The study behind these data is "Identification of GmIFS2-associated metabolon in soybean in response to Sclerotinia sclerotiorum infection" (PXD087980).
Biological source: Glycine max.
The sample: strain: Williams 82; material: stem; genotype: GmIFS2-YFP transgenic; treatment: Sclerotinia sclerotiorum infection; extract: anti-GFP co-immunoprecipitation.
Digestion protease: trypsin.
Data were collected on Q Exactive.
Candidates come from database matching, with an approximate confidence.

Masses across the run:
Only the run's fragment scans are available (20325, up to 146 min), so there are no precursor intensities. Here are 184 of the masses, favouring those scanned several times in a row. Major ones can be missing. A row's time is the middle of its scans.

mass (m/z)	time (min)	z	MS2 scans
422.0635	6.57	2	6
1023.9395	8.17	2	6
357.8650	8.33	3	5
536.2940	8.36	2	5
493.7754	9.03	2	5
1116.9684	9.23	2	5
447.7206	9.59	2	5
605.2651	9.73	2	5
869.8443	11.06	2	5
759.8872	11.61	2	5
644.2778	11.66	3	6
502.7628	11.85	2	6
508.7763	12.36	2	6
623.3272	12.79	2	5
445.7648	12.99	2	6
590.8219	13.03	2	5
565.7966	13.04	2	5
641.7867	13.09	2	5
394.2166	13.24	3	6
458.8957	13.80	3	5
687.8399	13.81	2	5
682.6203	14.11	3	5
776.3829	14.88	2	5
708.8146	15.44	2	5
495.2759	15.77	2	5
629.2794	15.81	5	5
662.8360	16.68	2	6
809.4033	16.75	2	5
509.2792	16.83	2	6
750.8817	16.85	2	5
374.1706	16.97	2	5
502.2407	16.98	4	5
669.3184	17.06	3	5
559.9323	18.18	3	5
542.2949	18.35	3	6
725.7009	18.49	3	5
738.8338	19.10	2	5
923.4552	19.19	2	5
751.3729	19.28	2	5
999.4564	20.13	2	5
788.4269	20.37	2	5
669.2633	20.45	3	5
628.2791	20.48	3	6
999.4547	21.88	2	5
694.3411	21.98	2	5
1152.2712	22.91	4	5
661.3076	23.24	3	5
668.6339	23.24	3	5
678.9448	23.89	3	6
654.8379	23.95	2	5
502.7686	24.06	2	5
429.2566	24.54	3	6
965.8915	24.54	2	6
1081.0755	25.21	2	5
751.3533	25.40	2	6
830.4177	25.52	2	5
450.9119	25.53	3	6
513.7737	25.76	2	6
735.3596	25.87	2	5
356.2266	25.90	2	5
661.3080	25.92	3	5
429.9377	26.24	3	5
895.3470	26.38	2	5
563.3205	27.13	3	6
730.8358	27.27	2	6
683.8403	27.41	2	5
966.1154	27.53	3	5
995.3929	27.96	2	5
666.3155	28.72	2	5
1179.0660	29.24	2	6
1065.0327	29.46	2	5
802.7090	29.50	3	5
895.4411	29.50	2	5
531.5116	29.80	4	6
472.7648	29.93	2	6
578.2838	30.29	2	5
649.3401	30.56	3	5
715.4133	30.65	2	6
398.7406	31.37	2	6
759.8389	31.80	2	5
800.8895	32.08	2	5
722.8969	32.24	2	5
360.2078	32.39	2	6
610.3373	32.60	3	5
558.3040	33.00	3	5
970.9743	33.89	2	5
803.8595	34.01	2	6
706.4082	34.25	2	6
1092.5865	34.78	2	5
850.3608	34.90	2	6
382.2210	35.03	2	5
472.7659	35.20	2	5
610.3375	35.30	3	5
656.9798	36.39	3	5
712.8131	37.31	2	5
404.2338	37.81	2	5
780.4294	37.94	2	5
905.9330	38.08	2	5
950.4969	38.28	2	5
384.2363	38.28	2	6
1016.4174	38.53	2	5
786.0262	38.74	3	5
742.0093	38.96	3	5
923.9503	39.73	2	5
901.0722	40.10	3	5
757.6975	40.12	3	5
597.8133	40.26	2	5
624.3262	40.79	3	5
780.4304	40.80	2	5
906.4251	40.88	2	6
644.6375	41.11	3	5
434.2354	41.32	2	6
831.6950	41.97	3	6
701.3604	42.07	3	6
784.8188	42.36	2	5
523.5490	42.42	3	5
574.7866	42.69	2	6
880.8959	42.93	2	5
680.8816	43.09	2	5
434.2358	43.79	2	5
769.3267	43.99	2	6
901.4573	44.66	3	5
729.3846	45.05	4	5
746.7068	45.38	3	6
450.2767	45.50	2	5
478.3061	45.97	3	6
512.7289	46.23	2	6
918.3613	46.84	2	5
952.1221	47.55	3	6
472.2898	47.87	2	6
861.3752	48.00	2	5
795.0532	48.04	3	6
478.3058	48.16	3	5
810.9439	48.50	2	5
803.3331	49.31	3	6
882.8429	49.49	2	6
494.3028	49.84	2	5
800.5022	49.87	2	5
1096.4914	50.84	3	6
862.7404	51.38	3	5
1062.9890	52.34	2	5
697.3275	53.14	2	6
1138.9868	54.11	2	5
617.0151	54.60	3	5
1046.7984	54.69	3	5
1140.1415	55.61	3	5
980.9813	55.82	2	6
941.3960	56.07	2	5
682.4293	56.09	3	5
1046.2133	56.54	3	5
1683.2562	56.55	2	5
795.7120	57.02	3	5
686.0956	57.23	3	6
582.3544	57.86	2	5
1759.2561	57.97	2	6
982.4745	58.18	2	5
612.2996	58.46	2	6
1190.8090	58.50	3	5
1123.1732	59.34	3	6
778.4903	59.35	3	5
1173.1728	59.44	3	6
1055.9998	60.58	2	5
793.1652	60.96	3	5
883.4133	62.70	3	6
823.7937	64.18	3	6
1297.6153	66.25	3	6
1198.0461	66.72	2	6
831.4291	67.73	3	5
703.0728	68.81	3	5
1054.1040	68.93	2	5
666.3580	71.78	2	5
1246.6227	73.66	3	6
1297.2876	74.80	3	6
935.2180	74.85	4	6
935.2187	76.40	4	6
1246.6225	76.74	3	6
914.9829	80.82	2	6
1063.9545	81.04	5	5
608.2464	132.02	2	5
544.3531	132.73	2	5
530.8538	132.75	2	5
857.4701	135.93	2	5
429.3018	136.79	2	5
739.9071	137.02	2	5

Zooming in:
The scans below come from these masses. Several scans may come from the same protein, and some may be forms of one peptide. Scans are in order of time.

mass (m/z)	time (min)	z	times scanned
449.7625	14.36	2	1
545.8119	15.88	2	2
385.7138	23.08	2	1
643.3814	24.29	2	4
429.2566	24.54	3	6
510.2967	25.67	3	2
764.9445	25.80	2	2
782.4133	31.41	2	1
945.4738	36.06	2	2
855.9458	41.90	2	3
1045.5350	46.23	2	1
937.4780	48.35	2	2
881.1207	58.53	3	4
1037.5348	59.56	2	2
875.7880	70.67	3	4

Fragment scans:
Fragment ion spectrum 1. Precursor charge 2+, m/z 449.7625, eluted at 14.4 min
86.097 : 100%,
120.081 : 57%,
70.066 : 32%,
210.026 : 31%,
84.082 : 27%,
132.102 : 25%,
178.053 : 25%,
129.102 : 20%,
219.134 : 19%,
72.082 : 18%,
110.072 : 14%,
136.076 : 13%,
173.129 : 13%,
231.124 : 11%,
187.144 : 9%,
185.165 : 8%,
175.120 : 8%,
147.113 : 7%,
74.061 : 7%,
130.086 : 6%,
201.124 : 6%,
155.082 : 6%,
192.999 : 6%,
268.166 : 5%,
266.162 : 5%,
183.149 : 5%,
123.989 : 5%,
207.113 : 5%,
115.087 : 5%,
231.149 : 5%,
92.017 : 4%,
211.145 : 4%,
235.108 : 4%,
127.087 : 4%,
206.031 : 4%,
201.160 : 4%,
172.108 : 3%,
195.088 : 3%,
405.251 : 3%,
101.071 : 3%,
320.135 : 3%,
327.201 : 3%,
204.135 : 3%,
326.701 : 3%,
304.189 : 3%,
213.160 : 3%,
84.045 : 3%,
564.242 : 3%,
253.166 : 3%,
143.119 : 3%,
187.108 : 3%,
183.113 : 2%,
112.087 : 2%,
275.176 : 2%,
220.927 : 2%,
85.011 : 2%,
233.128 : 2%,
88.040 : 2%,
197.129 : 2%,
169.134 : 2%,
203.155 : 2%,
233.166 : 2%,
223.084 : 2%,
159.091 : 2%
Sequences that fit: no confident match

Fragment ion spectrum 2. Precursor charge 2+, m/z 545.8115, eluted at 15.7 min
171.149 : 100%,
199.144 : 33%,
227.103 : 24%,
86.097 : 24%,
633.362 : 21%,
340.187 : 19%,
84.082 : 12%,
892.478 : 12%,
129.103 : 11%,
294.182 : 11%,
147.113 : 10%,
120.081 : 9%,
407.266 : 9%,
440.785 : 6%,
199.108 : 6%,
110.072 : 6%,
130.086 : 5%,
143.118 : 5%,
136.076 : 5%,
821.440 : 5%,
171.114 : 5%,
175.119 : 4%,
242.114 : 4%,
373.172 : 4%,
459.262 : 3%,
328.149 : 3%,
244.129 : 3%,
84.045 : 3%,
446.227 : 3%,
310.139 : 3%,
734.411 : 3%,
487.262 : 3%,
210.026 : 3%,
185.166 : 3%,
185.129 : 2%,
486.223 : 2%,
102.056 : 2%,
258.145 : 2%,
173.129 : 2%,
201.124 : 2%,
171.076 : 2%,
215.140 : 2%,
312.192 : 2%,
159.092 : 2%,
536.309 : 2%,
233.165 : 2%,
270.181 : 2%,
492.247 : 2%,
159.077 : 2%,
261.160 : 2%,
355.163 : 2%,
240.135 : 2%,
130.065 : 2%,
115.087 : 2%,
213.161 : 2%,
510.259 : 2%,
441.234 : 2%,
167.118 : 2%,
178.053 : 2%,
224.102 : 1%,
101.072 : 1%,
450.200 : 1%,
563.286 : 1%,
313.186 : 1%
Sequences that fit:
1. VVASTPELFK, confident
Ions assigned:
84.045  imm. E-18
84.082  imm. K-17
86.097  imm. L/I
102.056  imm. E
120.081  imm. F
129.103  y1-18
130.086  y1-17
143.118  VA-28 internal
147.113  y1
159.077  AS internal
171.114  VA internal
171.149  a2
199.108  TP internal
199.144  b2
227.103  PE internal
233.165  LF-28 internal
240.135  VAS-18 internal
258.145  VAS internal
261.160  LF internal
270.181  b3
294.182  y2
310.139  TPE-18 internal
328.149  TPE internal
340.187  PEL internal
407.266  y3
441.234  TPEL internal
536.309  y4
633.362  y5
734.411  y6
821.440  y7
892.478  y8

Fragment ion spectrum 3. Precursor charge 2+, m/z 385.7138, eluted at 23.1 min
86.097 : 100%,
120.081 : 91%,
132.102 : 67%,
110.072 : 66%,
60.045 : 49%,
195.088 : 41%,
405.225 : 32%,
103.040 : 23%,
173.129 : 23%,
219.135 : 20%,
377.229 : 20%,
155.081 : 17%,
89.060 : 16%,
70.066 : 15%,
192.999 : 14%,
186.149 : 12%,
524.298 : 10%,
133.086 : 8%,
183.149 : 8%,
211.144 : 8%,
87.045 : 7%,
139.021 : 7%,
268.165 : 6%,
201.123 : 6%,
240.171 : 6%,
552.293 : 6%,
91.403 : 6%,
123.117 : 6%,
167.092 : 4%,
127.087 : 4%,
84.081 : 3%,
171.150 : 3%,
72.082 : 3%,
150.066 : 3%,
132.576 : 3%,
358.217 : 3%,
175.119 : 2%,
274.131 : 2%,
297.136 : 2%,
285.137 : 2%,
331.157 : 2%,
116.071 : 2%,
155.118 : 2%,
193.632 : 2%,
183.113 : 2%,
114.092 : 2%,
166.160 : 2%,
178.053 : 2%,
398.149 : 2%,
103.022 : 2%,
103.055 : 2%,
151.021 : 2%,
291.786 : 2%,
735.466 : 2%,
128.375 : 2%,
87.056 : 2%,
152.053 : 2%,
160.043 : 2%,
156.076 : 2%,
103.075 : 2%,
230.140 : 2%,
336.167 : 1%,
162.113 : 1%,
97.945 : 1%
Sequences that fit:
1. HGPLFSL, fairly confident
Ions assigned:
60.045  imm. S
70.066  imm. P
86.097  imm. L/I
110.072  imm. H
114.092  y1-18
120.081  imm. F
127.087  GP-28 internal
132.102  y1
155.081  GP internal
167.092  a2
183.149  PL-28 internal
195.088  b2
201.123  y2-18
211.144  PL internal
219.135  y2
268.165  GPL internal
274.131  b3-18
377.229  a4
405.225  b4
524.298  a5
552.293  b5

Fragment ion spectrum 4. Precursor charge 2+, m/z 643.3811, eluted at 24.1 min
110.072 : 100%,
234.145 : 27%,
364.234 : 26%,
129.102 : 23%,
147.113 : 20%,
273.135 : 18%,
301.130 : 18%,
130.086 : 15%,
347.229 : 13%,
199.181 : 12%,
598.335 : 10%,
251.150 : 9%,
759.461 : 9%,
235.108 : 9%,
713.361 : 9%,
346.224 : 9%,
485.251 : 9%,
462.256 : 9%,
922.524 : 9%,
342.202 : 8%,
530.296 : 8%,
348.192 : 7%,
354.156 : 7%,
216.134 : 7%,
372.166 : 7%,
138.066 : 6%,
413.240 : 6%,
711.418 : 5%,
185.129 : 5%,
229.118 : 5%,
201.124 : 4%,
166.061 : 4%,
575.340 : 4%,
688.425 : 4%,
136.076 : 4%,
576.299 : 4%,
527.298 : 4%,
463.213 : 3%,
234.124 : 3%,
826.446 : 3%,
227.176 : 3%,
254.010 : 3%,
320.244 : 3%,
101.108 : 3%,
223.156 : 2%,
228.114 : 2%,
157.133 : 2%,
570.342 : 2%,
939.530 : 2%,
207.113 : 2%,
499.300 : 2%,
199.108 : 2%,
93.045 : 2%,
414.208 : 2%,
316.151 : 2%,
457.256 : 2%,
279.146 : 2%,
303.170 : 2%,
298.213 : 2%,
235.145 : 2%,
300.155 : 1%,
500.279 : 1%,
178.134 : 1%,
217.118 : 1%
Sequences that fit:
1. LLHYALIDLSK, confident
Ions assigned:
101.108  imm. K
110.072  imm. H
129.102  y1-18
130.086  y1-17
136.076  imm. Y
147.113  y1
157.133  AL-28 internal
185.129  AL internal
199.181  a2
201.124  LS internal
207.113  YA-28 internal
216.134  y2-18
217.118  y2-17
223.156  LH-28 internal
227.176  b2
229.118  ID internal
234.145  y2
235.108  YA internal
251.150  LH internal
273.135  HY-28 internal
298.213  ALI internal
301.130  HY internal
316.151  DLS internal
342.202  LID internal
346.224  b3-18
347.229  y3
348.192  YAL internal
364.234  b3
372.166  HYA internal
413.240  ALID internal
462.256  y4
485.251  LHYA internal
499.300  a4
527.298  b4
530.296  y9^2+
570.342  a5
575.340  y5
598.335  b5
688.425  y6
711.418  b6
759.461  y7
922.524  y8
939.530  b8

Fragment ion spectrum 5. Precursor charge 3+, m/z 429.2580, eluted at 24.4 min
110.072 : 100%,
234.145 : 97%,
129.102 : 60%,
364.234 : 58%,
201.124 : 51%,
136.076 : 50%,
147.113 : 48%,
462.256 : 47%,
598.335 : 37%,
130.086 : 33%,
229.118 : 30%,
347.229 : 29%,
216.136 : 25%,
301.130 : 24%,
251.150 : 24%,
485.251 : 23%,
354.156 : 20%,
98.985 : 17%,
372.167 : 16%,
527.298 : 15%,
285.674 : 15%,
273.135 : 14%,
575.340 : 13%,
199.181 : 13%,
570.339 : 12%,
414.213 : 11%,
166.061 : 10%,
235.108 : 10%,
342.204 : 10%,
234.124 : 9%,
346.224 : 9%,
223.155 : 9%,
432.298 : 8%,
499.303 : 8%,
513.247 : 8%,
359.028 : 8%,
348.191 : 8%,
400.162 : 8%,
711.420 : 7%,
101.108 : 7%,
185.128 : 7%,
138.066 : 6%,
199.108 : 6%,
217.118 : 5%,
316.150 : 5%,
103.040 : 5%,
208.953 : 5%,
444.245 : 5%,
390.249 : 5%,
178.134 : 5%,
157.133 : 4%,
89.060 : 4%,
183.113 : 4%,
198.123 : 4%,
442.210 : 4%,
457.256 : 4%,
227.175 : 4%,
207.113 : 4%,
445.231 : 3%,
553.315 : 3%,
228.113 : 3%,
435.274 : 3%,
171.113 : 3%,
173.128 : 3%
Same neutral mass as scan 4, at another charge and at about the same time. Shared peaks include that scan's b4, b5, b6, y1, y2, y3, y4 and y5.
Sequences that fit:
1. LLHYALIDLSK, confident
Ions assigned:
101.108  imm. K
110.072  imm. H
129.102  y1-18
130.086  y1-17
136.076  imm. Y
147.113  y1
157.133  AL-28 internal
173.128  LS-28 internal
183.113  LS-18 internal
185.128  AL internal
199.181  a2
201.124  LS internal
207.113  YA-28 internal
216.136  y2-18
217.118  y2-17
223.155  LH-28 internal
227.175  b2
229.118  ID internal
234.145  y2
235.108  YA internal
251.150  LH internal
273.135  HY-28 internal
301.130  HY internal
316.150  DLS internal
342.204  LID internal
346.224  b3-18
347.229  y3
348.191  YAL internal
364.234  b3
372.167  HYA internal
414.213  LHY internal
444.245  y4-18
445.231  y4-17
462.256  y4
485.251  LHYA internal
499.303  a4
527.298  b4
570.339  a5
575.340  y5
598.335  b5
711.420  b6

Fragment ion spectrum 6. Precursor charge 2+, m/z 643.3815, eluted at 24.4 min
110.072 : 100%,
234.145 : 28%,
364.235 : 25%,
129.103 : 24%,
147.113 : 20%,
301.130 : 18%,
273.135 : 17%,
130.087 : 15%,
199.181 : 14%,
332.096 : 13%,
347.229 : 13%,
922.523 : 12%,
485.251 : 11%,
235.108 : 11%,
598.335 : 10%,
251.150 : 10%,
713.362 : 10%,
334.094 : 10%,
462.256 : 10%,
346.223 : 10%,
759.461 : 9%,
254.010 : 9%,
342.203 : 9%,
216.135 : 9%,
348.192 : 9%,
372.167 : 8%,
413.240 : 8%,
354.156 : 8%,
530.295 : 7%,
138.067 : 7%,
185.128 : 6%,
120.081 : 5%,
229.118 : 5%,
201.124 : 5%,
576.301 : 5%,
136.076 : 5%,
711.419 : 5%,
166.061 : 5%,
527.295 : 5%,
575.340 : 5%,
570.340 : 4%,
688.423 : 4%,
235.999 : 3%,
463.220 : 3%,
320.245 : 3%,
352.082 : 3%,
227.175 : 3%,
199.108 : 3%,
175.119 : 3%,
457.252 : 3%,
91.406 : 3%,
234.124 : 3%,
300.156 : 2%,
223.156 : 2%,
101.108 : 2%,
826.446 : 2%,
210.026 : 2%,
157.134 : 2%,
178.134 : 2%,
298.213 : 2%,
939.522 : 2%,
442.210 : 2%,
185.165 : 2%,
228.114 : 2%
The same precursor as scan 4 and at about the same time. Recurring here: that scan's y2, y3, y4, y5, y6, y7, y8 and y9^2+.
Sequences that fit:
1. LLHYALIDLSK, confident
Ions assigned:
101.108  imm. K
110.072  imm. H
129.103  y1-18
130.087  y1-17
136.076  imm. Y
147.113  y1
157.134  AL-28 internal
185.128  AL internal
199.181  a2
201.124  LS internal
216.135  y2-18
223.156  LH-28 internal
227.175  b2
229.118  ID internal
234.145  y2
235.108  YA internal
251.150  LH internal
273.135  HY-28 internal
298.213  ALI internal
301.130  HY internal
342.203  LID internal
346.223  b3-18
347.229  y3
348.192  YAL internal
364.235  b3
372.167  HYA internal
413.240  ALID internal
462.256  y4
485.251  LHYA internal
527.295  b4
530.295  y9^2+
570.340  a5
575.340  y5
598.335  b5
688.423  y6
711.419  b6
759.461  y7
922.523  y8
939.522  b8

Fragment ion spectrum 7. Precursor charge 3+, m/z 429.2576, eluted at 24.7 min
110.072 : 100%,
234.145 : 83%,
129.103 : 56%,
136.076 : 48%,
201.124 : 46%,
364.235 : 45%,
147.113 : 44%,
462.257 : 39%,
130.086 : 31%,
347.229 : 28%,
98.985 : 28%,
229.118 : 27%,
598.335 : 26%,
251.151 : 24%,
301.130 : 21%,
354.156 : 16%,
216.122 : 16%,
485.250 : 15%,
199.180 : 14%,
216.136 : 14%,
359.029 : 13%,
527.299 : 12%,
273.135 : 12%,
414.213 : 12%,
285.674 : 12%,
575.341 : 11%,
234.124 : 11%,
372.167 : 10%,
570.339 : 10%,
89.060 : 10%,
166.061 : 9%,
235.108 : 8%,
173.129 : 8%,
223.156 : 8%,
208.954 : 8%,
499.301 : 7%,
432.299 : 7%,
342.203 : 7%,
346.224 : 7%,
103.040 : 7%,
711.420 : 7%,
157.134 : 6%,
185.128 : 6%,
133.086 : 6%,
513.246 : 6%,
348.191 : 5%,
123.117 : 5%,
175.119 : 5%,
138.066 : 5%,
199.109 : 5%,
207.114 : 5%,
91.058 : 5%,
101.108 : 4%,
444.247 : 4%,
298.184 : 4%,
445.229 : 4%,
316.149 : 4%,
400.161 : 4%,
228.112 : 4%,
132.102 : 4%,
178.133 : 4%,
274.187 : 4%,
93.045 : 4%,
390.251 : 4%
The same precursor as scan 5 and at about the same time. The peaks in common include that scan's b4, b5, b6, y1, y2, y3, y4 and y5.
Sequences that fit:
1. LLHYALIDLSK, fairly confident
Ions assigned:
101.108  imm. K
110.072  imm. H
129.103  y1-18
130.086  y1-17
136.076  imm. Y
147.113  y1
157.134  AL-28 internal
173.129  LS-28 internal
185.128  AL internal
199.180  a2
201.124  LS internal
207.114  YA-28 internal
216.136  y2-18
223.156  LH-28 internal
229.118  ID internal
234.145  y2
235.108  YA internal
251.151  LH internal
273.135  HY-28 internal
301.130  HY internal
316.149  DLS internal
342.203  LID internal
346.224  b3-18
347.229  y3
348.191  YAL internal
364.235  b3
372.167  HYA internal
414.213  LHY internal
444.247  y4-18
445.229  y4-17
462.257  y4
485.250  LHYA internal
499.301  a4
527.299  b4
570.339  a5
575.341  y5
598.335  b5
711.420  b6

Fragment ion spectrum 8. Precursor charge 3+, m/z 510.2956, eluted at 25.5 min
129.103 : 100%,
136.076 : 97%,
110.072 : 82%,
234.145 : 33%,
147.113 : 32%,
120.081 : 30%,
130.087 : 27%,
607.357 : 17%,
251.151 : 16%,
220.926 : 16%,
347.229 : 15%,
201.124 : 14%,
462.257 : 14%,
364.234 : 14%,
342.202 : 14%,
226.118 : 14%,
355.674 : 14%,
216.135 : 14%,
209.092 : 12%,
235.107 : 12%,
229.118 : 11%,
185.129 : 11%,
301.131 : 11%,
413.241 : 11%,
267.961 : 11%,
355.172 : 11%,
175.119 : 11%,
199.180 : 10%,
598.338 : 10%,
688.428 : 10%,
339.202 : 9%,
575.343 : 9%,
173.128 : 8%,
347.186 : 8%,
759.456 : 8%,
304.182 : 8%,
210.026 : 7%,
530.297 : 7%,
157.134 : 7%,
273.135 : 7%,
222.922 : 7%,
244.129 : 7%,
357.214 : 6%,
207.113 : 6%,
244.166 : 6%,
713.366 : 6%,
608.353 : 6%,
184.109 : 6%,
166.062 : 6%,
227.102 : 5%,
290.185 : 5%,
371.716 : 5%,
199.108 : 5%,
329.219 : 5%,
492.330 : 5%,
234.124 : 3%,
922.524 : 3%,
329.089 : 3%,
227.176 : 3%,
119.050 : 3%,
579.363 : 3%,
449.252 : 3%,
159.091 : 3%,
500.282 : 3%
Against scan 5, the neutral mass is about 243.11 Da heavier. Recurring here: scan 5's y1, y2, y3, y4 and y5. Moved by the same mass: that scan's b3 to 607.357 (b5 here).
Sequences that fit:
1. DKLLHYALIDLSK, confident
Ions assigned:
110.072  imm. H
129.103  y1-18
130.087  y1-17
136.076  imm. Y
147.113  y1
157.134  AL-28 internal
173.128  LS-28 internal
185.129  AL internal
199.180  LL-28 internal
201.124  LS internal
207.113  YA-28 internal
216.135  a2
226.118  b2-18
227.102  b2-17
227.176  LL internal
229.118  ID internal
234.145  y2
235.107  YA internal
244.129  b2
251.151  LH internal
273.135  HY-28 internal
301.131  HY internal
304.182  b5^2+
329.219  a3
339.202  b3-18
342.202  LID internal
347.229  y3
357.214  b3
364.234  LLH internal
413.241  ALID internal
462.257  y4
492.330  KLLH internal
530.297  y9^2+
575.343  y5
579.363  a5
607.357  b5
688.428  y6
759.456  y7
922.524  y8

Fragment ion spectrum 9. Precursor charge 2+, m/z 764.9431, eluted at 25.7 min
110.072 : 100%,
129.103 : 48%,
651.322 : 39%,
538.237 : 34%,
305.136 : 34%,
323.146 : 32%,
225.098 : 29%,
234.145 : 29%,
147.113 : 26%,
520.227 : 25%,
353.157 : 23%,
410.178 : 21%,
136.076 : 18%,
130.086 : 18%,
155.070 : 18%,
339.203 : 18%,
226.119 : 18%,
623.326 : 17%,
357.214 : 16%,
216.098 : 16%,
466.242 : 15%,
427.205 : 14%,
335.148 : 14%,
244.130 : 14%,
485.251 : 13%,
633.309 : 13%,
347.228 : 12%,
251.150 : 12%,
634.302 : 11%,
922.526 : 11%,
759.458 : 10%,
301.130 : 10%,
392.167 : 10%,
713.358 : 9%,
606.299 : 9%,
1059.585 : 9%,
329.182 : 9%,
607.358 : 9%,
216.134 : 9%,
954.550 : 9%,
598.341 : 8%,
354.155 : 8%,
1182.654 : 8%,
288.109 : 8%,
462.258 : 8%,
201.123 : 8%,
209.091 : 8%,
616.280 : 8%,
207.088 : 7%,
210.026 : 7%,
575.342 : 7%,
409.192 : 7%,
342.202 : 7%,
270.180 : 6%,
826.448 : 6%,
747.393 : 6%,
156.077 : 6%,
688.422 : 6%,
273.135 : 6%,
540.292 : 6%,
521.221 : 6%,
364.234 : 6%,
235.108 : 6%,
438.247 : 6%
The same neutral mass as scan 8, at another charge and at about the same time. The peaks in common include that scan's y1, y2, y3, y4, y5, y6, y7 and y8.
Sequences that fit:
1. DKLLHYALIDLSK, confident
Ions assigned:
110.072  imm. H
129.103  y1-18
130.086  y1-17
136.076  imm. Y
147.113  y1
216.134  a2
226.119  b2-18
234.145  y2
244.130  b2
339.203  b3-18
342.202  LID internal
347.228  y3
357.214  b3
364.234  LLH internal
462.258  y4
485.251  LHYA internal
575.342  y5
607.358  b5
688.422  y6
759.458  y7
922.526  y8
954.550  b8
1059.585  y9
1182.654  b10

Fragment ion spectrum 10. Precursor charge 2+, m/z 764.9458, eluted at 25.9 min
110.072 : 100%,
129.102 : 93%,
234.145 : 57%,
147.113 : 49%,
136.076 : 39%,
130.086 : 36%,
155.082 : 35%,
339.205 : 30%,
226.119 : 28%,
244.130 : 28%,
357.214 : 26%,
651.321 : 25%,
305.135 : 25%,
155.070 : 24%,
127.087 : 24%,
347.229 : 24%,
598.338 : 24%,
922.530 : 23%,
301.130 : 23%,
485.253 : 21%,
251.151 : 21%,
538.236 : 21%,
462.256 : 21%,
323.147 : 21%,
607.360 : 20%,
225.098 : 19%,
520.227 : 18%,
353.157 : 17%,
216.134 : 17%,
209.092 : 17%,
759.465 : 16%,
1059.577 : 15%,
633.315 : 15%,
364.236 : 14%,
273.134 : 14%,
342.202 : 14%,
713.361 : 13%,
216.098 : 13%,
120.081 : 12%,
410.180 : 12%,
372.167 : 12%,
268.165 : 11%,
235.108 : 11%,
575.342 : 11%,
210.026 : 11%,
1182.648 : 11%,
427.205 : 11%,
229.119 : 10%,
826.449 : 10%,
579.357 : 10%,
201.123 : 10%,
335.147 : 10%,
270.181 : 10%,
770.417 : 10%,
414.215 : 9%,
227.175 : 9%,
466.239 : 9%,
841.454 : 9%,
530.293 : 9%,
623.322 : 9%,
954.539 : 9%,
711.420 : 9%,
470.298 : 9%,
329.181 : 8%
Same precursor as scan 9 and at about the same time. The peaks in common include that scan's y1, y2, y3, y4, y5, y7, y8 and y9.
Sequences that fit:
1. DKLLHYALIDLSK, confident
Ions assigned:
110.072  imm. H
129.102  y1-18
130.086  y1-17
136.076  imm. Y
147.113  y1
201.123  LS internal
216.134  a2
226.119  b2-18
227.175  LL internal
229.119  ID internal
234.145  y2
235.108  YA internal
244.130  b2
251.151  LH internal
273.134  HY-28 internal
301.130  HY internal
339.205  b3-18
342.202  LID internal
347.229  y3
357.214  b3
364.236  LLH internal
372.167  HYA internal
414.215  LHY internal
462.256  y4
470.298  b4
485.253  LHYA internal
530.293  y9^2+
575.342  y5
607.360  b5
759.465  y7
770.417  b6
841.454  b7
922.530  y8
954.539  b8
1059.577  y9
1182.648  b10

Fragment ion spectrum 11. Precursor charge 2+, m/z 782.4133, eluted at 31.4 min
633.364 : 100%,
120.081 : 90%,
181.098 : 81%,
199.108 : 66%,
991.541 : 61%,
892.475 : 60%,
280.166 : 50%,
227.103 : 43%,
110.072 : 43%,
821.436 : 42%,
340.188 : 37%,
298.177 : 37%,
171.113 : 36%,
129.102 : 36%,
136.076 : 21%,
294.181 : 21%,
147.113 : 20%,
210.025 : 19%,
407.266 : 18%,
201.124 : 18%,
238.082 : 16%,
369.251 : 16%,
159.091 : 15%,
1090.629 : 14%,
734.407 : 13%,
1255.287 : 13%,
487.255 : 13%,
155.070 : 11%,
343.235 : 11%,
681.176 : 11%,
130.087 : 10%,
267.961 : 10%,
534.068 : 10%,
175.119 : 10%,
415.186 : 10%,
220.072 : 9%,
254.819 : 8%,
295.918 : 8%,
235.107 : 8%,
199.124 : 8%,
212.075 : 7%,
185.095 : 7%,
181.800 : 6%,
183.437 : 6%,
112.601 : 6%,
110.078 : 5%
Relative to scan 2, this peptide measures about 473.20 Da heavier. Recurring here: that scan's y1, y2, y3, y5, y6, y7 and y8.
Sequences that fit:
1. GSMPTVVASTPELFK, confident
Ions assigned:
120.081  imm. F
129.102  y1-18
130.087  y1-17
147.113  y1
280.166  PTV-18 internal
294.181  y2
298.177  PTV internal
340.188  PEL internal
407.266  y3
487.255  PELF internal
633.364  y5
734.407  y6
821.436  y7
892.475  y8
991.541  y9
1090.629  y10

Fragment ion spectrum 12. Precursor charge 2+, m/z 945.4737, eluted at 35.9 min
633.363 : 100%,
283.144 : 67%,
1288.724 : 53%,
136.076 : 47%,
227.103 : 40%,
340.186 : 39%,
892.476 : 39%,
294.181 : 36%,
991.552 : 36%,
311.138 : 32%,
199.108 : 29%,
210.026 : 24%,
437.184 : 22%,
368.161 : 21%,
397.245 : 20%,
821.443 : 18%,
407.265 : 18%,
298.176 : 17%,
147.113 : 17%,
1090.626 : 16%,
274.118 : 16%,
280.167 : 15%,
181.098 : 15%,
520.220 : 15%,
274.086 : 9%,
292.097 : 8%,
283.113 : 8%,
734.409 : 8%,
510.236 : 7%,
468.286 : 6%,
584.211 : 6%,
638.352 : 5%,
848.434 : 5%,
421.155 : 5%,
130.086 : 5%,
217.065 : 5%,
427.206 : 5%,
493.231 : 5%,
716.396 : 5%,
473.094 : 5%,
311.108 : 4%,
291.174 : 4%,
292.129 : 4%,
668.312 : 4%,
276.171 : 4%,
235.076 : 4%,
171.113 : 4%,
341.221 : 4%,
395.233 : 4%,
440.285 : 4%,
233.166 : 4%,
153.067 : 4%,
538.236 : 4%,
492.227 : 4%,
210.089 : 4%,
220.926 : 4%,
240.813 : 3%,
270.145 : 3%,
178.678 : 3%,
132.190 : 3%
Against scan 11, the neutral mass is about 326.12 Da heavier. Shared peaks include that scan's y2, y3, y5, y6, y7, y8, y9 and y10.
Sequences that fit:
1. YFGSM[+15.9949]PTVVASTPELFK, confident
Ions assigned:
130.086  y1-17
136.076  imm. Y
147.113  y1
171.113  VA internal
181.098  PT-18 internal
199.108  PT internal
217.065  SM[+15.9949]-18 internal
227.103  PE internal
235.076  SM[+15.9949] internal
274.086  GSM[+15.9949]-18 internal
274.118  FGS-18 internal
276.171  y2-18
280.167  PTV-18 internal
283.144  a2
292.097  GSM[+15.9949] internal
292.129  FGS internal
294.181  y2
298.176  PTV internal
311.138  b2
340.186  PEL internal
368.161  b3
397.245  PTVV internal
407.265  y3
437.184  b4-18
633.363  y5
716.396  y6-18
734.409  y6
821.443  y7
892.476  y8
991.552  y9
1090.626  y10
1288.724  y12

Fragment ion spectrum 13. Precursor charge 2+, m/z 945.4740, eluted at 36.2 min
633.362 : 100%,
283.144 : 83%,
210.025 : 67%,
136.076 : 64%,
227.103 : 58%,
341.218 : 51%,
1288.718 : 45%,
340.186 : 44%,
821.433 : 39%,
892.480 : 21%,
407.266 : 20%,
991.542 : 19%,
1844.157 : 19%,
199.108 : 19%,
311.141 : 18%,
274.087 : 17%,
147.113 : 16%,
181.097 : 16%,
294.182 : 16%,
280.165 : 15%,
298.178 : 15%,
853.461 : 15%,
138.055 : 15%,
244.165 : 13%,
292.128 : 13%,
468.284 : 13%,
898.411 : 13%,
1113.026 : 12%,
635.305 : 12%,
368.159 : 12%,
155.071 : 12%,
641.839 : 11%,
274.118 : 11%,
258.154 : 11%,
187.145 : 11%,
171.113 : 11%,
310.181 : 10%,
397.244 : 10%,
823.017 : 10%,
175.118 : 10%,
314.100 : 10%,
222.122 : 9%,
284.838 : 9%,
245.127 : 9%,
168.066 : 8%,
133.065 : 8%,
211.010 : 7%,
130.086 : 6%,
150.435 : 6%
Same precursor as scan 12 and at about the same time. Recurring here: that scan's y1, y2, y3, y5, y7, y8, y9 and y12.
Sequences that fit:
1. YFGSM[+15.9949]PTVVASTPELFK, confident
Ions assigned:
130.086  y1-17
136.076  imm. Y
147.113  y1
171.113  VA internal
181.097  PT-18 internal
199.108  PT internal
227.103  PE internal
274.118  FGS-18 internal
280.165  PTV-18 internal
283.144  a2
292.128  FGS internal
294.182  y2
298.178  PTV internal
311.141  b2
340.186  PEL internal
368.159  b3
397.244  PTVV internal
407.266  y3
468.284  PTVVA internal
633.362  y5
821.433  y7
892.480  y8
991.542  y9
1288.718  y12

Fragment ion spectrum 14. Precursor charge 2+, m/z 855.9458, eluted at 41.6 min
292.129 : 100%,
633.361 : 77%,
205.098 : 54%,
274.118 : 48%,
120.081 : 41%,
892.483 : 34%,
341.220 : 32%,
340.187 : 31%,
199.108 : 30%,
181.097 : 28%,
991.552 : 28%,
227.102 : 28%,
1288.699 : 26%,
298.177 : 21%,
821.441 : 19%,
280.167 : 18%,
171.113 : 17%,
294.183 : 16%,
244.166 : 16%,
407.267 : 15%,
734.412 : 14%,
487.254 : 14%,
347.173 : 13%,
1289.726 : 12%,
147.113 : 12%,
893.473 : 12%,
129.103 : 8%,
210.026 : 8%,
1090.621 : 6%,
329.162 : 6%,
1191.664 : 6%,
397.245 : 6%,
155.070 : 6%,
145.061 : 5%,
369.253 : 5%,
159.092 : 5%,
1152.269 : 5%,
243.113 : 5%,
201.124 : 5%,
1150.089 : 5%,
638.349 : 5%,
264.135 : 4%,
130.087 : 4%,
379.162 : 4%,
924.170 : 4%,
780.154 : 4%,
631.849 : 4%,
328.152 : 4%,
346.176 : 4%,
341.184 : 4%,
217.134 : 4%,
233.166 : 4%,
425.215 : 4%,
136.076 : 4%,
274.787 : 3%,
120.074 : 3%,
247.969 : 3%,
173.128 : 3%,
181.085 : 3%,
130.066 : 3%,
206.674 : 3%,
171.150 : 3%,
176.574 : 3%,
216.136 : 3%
Relative to scan 11, this peptide measures about 147.06 Da heavier. The peaks in common include that scan's y2, y3, y5, y6, y7, y8, y9 and y10.
Sequences that fit:
1. FGSMPTVVASTPELFK, confident
Ions assigned:
120.081  imm. F
129.103  y1-18
130.087  y1-17
145.061  GS internal
147.113  y1
171.113  VA internal
173.128  TV-28 internal
181.097  PT-18 internal
199.108  PT internal
201.124  TV internal
205.098  b2
227.102  PE internal
264.135  a3
274.118  b3-18
280.167  PTV-18 internal
292.129  b3
294.183  y2
298.177  PTV internal
328.152  TPE internal
340.187  PEL internal
397.245  PTVV internal
407.267  y3
487.254  PELF internal
633.361  y5
734.412  y6
821.441  y7
892.483  y8
991.552  y9
1090.621  y10
1191.664  y11
1288.699  y12

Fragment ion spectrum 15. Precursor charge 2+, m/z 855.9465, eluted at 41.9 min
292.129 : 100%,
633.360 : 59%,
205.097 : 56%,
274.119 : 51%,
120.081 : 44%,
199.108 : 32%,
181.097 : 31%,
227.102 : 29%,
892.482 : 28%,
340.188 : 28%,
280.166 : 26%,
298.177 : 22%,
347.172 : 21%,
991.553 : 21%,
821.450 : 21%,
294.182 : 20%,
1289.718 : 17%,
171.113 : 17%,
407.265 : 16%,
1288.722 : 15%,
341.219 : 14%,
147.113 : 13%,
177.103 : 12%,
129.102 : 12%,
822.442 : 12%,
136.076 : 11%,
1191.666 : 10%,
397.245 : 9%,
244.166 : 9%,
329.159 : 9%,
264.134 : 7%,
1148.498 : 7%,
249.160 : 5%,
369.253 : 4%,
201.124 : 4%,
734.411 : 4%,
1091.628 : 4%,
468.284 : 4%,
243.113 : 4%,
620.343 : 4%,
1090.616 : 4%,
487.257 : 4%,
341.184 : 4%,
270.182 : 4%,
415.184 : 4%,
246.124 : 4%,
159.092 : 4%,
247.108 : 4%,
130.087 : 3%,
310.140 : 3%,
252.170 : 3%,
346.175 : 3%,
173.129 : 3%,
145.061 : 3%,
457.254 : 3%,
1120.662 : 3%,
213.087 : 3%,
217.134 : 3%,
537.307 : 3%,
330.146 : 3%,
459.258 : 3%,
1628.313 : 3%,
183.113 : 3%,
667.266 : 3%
Same precursor as scan 14 and at about the same time. Recurring here: that scan's y5, y6, y7, y8, y9, y10, y11 and y12.
Sequences that fit:
1. FGSMPTVVASTPELFK, confident
Ions assigned:
120.081  imm. F
129.102  y1-18
130.087  y1-17
145.061  GS internal
147.113  y1
171.113  VA internal
173.129  TV-28 internal
177.103  a2
181.097  PT-18 internal
183.113  TV-18 internal
199.108  PT internal
201.124  TV internal
205.097  b2
227.102  PE internal
264.134  a3
270.182  VVA internal
274.119  b3-18
280.166  PTV-18 internal
292.129  b3
294.182  y2
298.177  PTV internal
340.188  PEL internal
397.245  PTVV internal
407.265  y3
415.184  STPE internal
468.284  PTVVA internal
487.257  PELF internal
633.360  y5
734.411  y6
821.450  y7
892.482  y8
991.553  y9
1090.616  y10
1091.628  y10 13C
1191.666  y11
1288.722  y12
1289.718  y12 13C

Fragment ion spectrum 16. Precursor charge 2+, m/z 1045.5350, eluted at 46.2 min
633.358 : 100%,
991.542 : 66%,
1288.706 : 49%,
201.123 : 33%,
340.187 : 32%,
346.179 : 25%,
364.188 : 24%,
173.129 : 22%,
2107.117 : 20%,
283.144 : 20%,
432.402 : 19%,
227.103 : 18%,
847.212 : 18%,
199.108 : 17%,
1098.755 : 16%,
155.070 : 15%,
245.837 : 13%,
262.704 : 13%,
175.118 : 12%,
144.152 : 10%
Against scan 13, this peptide measures about 200.12 Da heavier. Recurring here: scan 13's y5, y9 and y12.
Sequences that fit:
1. SLYFGSM[+15.9949]PTVVASTPELFK, fairly confident
Ions assigned:
173.129  a2
199.108  PT internal
201.123  b2
227.103  PE internal
340.187  PEL internal
346.179  b3-18
364.188  b3
633.358  y5
991.542  y9
1288.706  y12

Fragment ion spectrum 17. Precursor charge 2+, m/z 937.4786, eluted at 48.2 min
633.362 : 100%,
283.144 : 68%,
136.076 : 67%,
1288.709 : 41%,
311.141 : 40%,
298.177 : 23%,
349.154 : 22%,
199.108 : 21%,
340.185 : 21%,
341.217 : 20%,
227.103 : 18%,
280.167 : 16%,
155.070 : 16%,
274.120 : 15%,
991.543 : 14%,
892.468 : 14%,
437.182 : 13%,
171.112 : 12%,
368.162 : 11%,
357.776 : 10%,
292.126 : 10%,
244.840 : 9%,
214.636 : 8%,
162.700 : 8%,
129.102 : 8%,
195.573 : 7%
Compared with scan 12, this peptide measures about 15.99 Da lighter. Shared peaks include that scan's b2, b3, y5, y8, y9 and y12.
Sequences that fit:
1. YFGSMPTVVASTPELFK, fairly confident
Ions assigned:
129.102  y1-18
136.076  imm. Y
171.112  VA internal
199.108  PT internal
227.103  PE internal
280.167  PTV-18 internal
283.144  a2
298.177  PTV internal
311.141  b2
340.185  PEL internal
368.162  b3
437.182  b4-18
633.362  y5
892.468  y8
991.543  y9
1288.709  y12

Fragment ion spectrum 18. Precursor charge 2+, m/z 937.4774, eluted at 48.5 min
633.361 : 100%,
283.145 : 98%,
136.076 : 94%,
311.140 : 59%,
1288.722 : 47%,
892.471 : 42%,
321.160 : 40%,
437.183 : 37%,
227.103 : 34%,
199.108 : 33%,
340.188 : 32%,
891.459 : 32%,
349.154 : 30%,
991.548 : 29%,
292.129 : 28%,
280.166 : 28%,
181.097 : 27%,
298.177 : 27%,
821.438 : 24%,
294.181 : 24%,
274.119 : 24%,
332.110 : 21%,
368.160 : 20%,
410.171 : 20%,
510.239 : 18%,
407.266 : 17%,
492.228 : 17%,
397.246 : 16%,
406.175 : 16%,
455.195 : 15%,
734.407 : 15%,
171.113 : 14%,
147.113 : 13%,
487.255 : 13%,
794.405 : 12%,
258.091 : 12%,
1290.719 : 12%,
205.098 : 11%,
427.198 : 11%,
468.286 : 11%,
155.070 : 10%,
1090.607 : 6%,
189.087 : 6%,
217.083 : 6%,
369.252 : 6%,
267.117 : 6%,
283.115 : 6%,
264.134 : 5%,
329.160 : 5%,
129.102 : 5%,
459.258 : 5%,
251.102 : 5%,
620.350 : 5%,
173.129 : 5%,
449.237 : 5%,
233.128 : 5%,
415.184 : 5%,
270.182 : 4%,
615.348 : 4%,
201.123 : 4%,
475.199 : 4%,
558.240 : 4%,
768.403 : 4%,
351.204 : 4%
The same precursor as scan 17 and at about the same time. Shared peaks include that scan's b2, b3, y5, y8, y9 and y12.
Sequences that fit:
1. YFGSMPTVVASTPELFK, confident
Ions assigned:
129.102  y1-18
136.076  imm. Y
147.113  y1
171.113  VA internal
173.129  TV-28 internal
181.097  PT-18 internal
189.087  ST internal
199.108  PT internal
201.123  TV internal
205.098  FG internal
227.103  PE internal
270.182  VVA internal
274.119  FGS-18 internal
280.166  PTV-18 internal
283.145  a2
292.129  FGS internal
294.181  y2
298.177  PTV internal
311.140  b2
340.188  PEL internal
368.160  b3
397.246  PTVV internal
407.266  y3
415.184  STPE internal
427.198  a4
437.183  b4-18
455.195  b4
487.255  PELF internal
615.348  y5-18
633.361  y5
734.407  y6
821.438  y7
892.471  y8
991.548  y9
1090.607  y10
1288.722  y12

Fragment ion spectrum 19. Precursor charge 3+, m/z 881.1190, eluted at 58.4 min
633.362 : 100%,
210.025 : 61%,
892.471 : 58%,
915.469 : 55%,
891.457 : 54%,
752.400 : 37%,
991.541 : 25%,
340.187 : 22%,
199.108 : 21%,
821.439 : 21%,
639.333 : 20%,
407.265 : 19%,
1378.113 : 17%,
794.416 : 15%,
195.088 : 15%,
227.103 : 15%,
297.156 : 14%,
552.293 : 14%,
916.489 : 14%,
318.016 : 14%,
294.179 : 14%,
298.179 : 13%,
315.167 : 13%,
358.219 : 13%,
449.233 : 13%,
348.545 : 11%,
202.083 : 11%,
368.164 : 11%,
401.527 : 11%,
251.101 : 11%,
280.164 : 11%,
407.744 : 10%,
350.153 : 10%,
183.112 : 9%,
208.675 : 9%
Against scan 16, the neutral mass is about 551.28 Da heavier. Shared peaks include scan 16's y5 and y9. Shifted by that mass: scan 16's b2 to 752.400 (b7 here), b3 to 915.469 (b8 here).
Sequences that fit:
1. HGPLFSLYFGSM[+15.9949]PTVVASTPELFK, fairly confident
Ions assigned:
195.088  b2
199.108  PT internal
227.103  PE internal
294.179  y2
340.187  PEL internal
407.265  y3
449.233  b8-18^2+
552.293  b5
633.362  y5
639.333  b6
752.400  b7
821.439  y7
892.471  y8
915.469  b8
991.541  y9

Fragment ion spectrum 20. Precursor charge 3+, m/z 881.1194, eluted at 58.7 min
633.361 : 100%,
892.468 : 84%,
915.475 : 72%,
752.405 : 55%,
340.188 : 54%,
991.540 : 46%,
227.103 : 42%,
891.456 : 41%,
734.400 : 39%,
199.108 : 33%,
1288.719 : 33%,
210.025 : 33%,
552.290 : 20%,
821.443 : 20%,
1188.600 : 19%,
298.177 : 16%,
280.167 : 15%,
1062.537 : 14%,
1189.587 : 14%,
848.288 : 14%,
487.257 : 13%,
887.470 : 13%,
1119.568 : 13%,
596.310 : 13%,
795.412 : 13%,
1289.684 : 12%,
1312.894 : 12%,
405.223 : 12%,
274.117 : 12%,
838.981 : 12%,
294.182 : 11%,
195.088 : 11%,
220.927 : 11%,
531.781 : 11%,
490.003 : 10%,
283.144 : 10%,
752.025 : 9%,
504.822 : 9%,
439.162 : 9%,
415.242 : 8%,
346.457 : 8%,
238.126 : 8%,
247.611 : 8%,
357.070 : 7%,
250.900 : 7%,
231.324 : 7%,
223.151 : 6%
Same precursor as scan 19 and at about the same time. The peaks in common include scan 19's b5, b7, b8, y2, y5, y7, y8 and y9.
Sequences that fit:
1. HGPLFSLYFGSM[+15.9949]PTVVASTPELFK, confident
Ions assigned:
195.088  b2
199.108  PT internal
227.103  PE internal
280.167  PTV-18 internal
294.182  y2
298.177  PTV internal
340.188  PEL internal
405.223  b4
439.162  FGSM[+15.9949] internal
487.257  PELF internal
531.781  b9^2+
552.290  b5
633.361  y5
734.400  y6
752.405  b7
821.443  y7
892.468  y8
915.475  b8
991.540  y9
1062.537  b9
1119.568  b10
1188.600  b11-18
1288.719  y12

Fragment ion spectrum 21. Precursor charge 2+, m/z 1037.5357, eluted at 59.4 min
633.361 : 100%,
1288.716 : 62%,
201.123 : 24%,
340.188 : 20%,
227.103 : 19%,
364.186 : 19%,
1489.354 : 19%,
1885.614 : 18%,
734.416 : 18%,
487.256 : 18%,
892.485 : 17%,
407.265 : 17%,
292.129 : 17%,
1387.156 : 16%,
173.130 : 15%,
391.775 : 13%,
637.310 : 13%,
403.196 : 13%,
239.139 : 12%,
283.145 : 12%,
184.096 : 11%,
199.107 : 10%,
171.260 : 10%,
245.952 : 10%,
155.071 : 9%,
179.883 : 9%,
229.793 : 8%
Relative to scan 16, this peptide measures about 16.00 Da lighter. Recurring here: that scan's b2, b3, y5 and y12.
Sequences that fit:
1. SLYFGSMPTVVASTPELFK, fairly confident
Ions assigned:
173.130  a2
199.107  PT internal
201.123  b2
227.103  PE internal
292.129  FGS internal
340.188  PEL internal
364.186  b3
407.265  y3
487.256  PELF internal
633.361  y5
734.416  y6
892.485  y8
1288.716  y12

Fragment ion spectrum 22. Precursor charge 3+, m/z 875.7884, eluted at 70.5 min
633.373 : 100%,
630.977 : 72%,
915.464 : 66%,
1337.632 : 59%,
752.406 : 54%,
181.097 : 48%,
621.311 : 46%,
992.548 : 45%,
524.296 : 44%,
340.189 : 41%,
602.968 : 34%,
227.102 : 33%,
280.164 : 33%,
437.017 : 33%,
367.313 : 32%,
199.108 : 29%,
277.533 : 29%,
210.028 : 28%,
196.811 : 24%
Compared with scan 19, this peptide measures about 15.99 Da lighter. The peaks in common include scan 19's b7, b8 and y5.
Sequences that fit:
1. HGPLFSLYFGSMPTVVASTPELFK, tentative
Ions assigned:
340.189  PEL internal
621.311  b6-18
633.373  y5
752.406  b7
915.464  b8
1337.632  b12

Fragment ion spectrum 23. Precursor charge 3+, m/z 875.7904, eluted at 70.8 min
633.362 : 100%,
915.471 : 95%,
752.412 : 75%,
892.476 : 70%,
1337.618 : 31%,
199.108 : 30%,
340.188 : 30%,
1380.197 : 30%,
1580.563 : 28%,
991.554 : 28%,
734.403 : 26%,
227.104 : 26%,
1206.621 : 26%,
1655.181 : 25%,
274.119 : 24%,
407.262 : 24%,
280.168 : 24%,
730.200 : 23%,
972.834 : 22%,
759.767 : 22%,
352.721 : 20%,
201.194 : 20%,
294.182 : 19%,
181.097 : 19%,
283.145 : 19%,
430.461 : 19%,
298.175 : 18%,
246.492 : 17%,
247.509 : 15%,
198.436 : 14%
Against scan 19, this peptide measures about 15.99 Da lighter. The peaks in common include scan 19's b7, b8, y2, y3, y5, y8 and y9.
Sequences that fit:
1. HGPLFSLYFGSMPTVVASTPELFK, fairly confident
Ions assigned:
181.097  PT-18 internal
199.108  PT internal
227.104  PE internal
280.168  PTV-18 internal
294.182  y2
298.175  PTV internal
340.188  PEL internal
407.262  y3
633.362  y5
734.403  y6
752.412  b7
892.476  y8
915.471  b8
991.554  y9
1337.618  b12

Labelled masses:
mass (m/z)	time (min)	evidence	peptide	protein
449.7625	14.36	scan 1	unknown	-
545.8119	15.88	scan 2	VVASTPELFK	IFS2
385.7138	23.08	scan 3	HGPLFSL	IFS2
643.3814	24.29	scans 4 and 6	LLHYALIDLSK	IFS2
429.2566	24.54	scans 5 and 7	LLHYALIDLSK	IFS2
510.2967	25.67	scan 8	DKLLHYALIDLSK	IFS2
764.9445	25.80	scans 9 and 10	DKLLHYALIDLSK	IFS2
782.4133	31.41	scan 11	GSMPTVVASTPELFK	IFS2
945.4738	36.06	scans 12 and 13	YFGSM[+15.9949]PTVVASTPELFK	IFS2
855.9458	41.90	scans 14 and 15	FGSMPTVVASTPELFK	IFS2
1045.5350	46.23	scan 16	SLYFGSM[+15.9949]PTVVASTPELFK	IFS2
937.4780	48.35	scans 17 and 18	YFGSMPTVVASTPELFK	IFS2
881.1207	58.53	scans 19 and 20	HGPLFSLYFGSM[+15.9949]PTVVASTPELFK	IFS2
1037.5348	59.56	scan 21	SLYFGSMPTVVASTPELFK	IFS2
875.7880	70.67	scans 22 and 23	HGPLFSLYFGSMPTVVASTPELFK	IFS2

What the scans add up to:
- Scans 2, 3, 4, 5, 6, 7, 8, 9, 10, 11, 12, 13, 14, 15, 16, 17, 18, 19, 20, 21 and 23: 9 peptides of 2-hydroxyisoflavanone synthase (IFS2, Q9SWR5). These scans cover residues 53-65 and 67-90 of its 521 residues. Scan 22 may belong here too.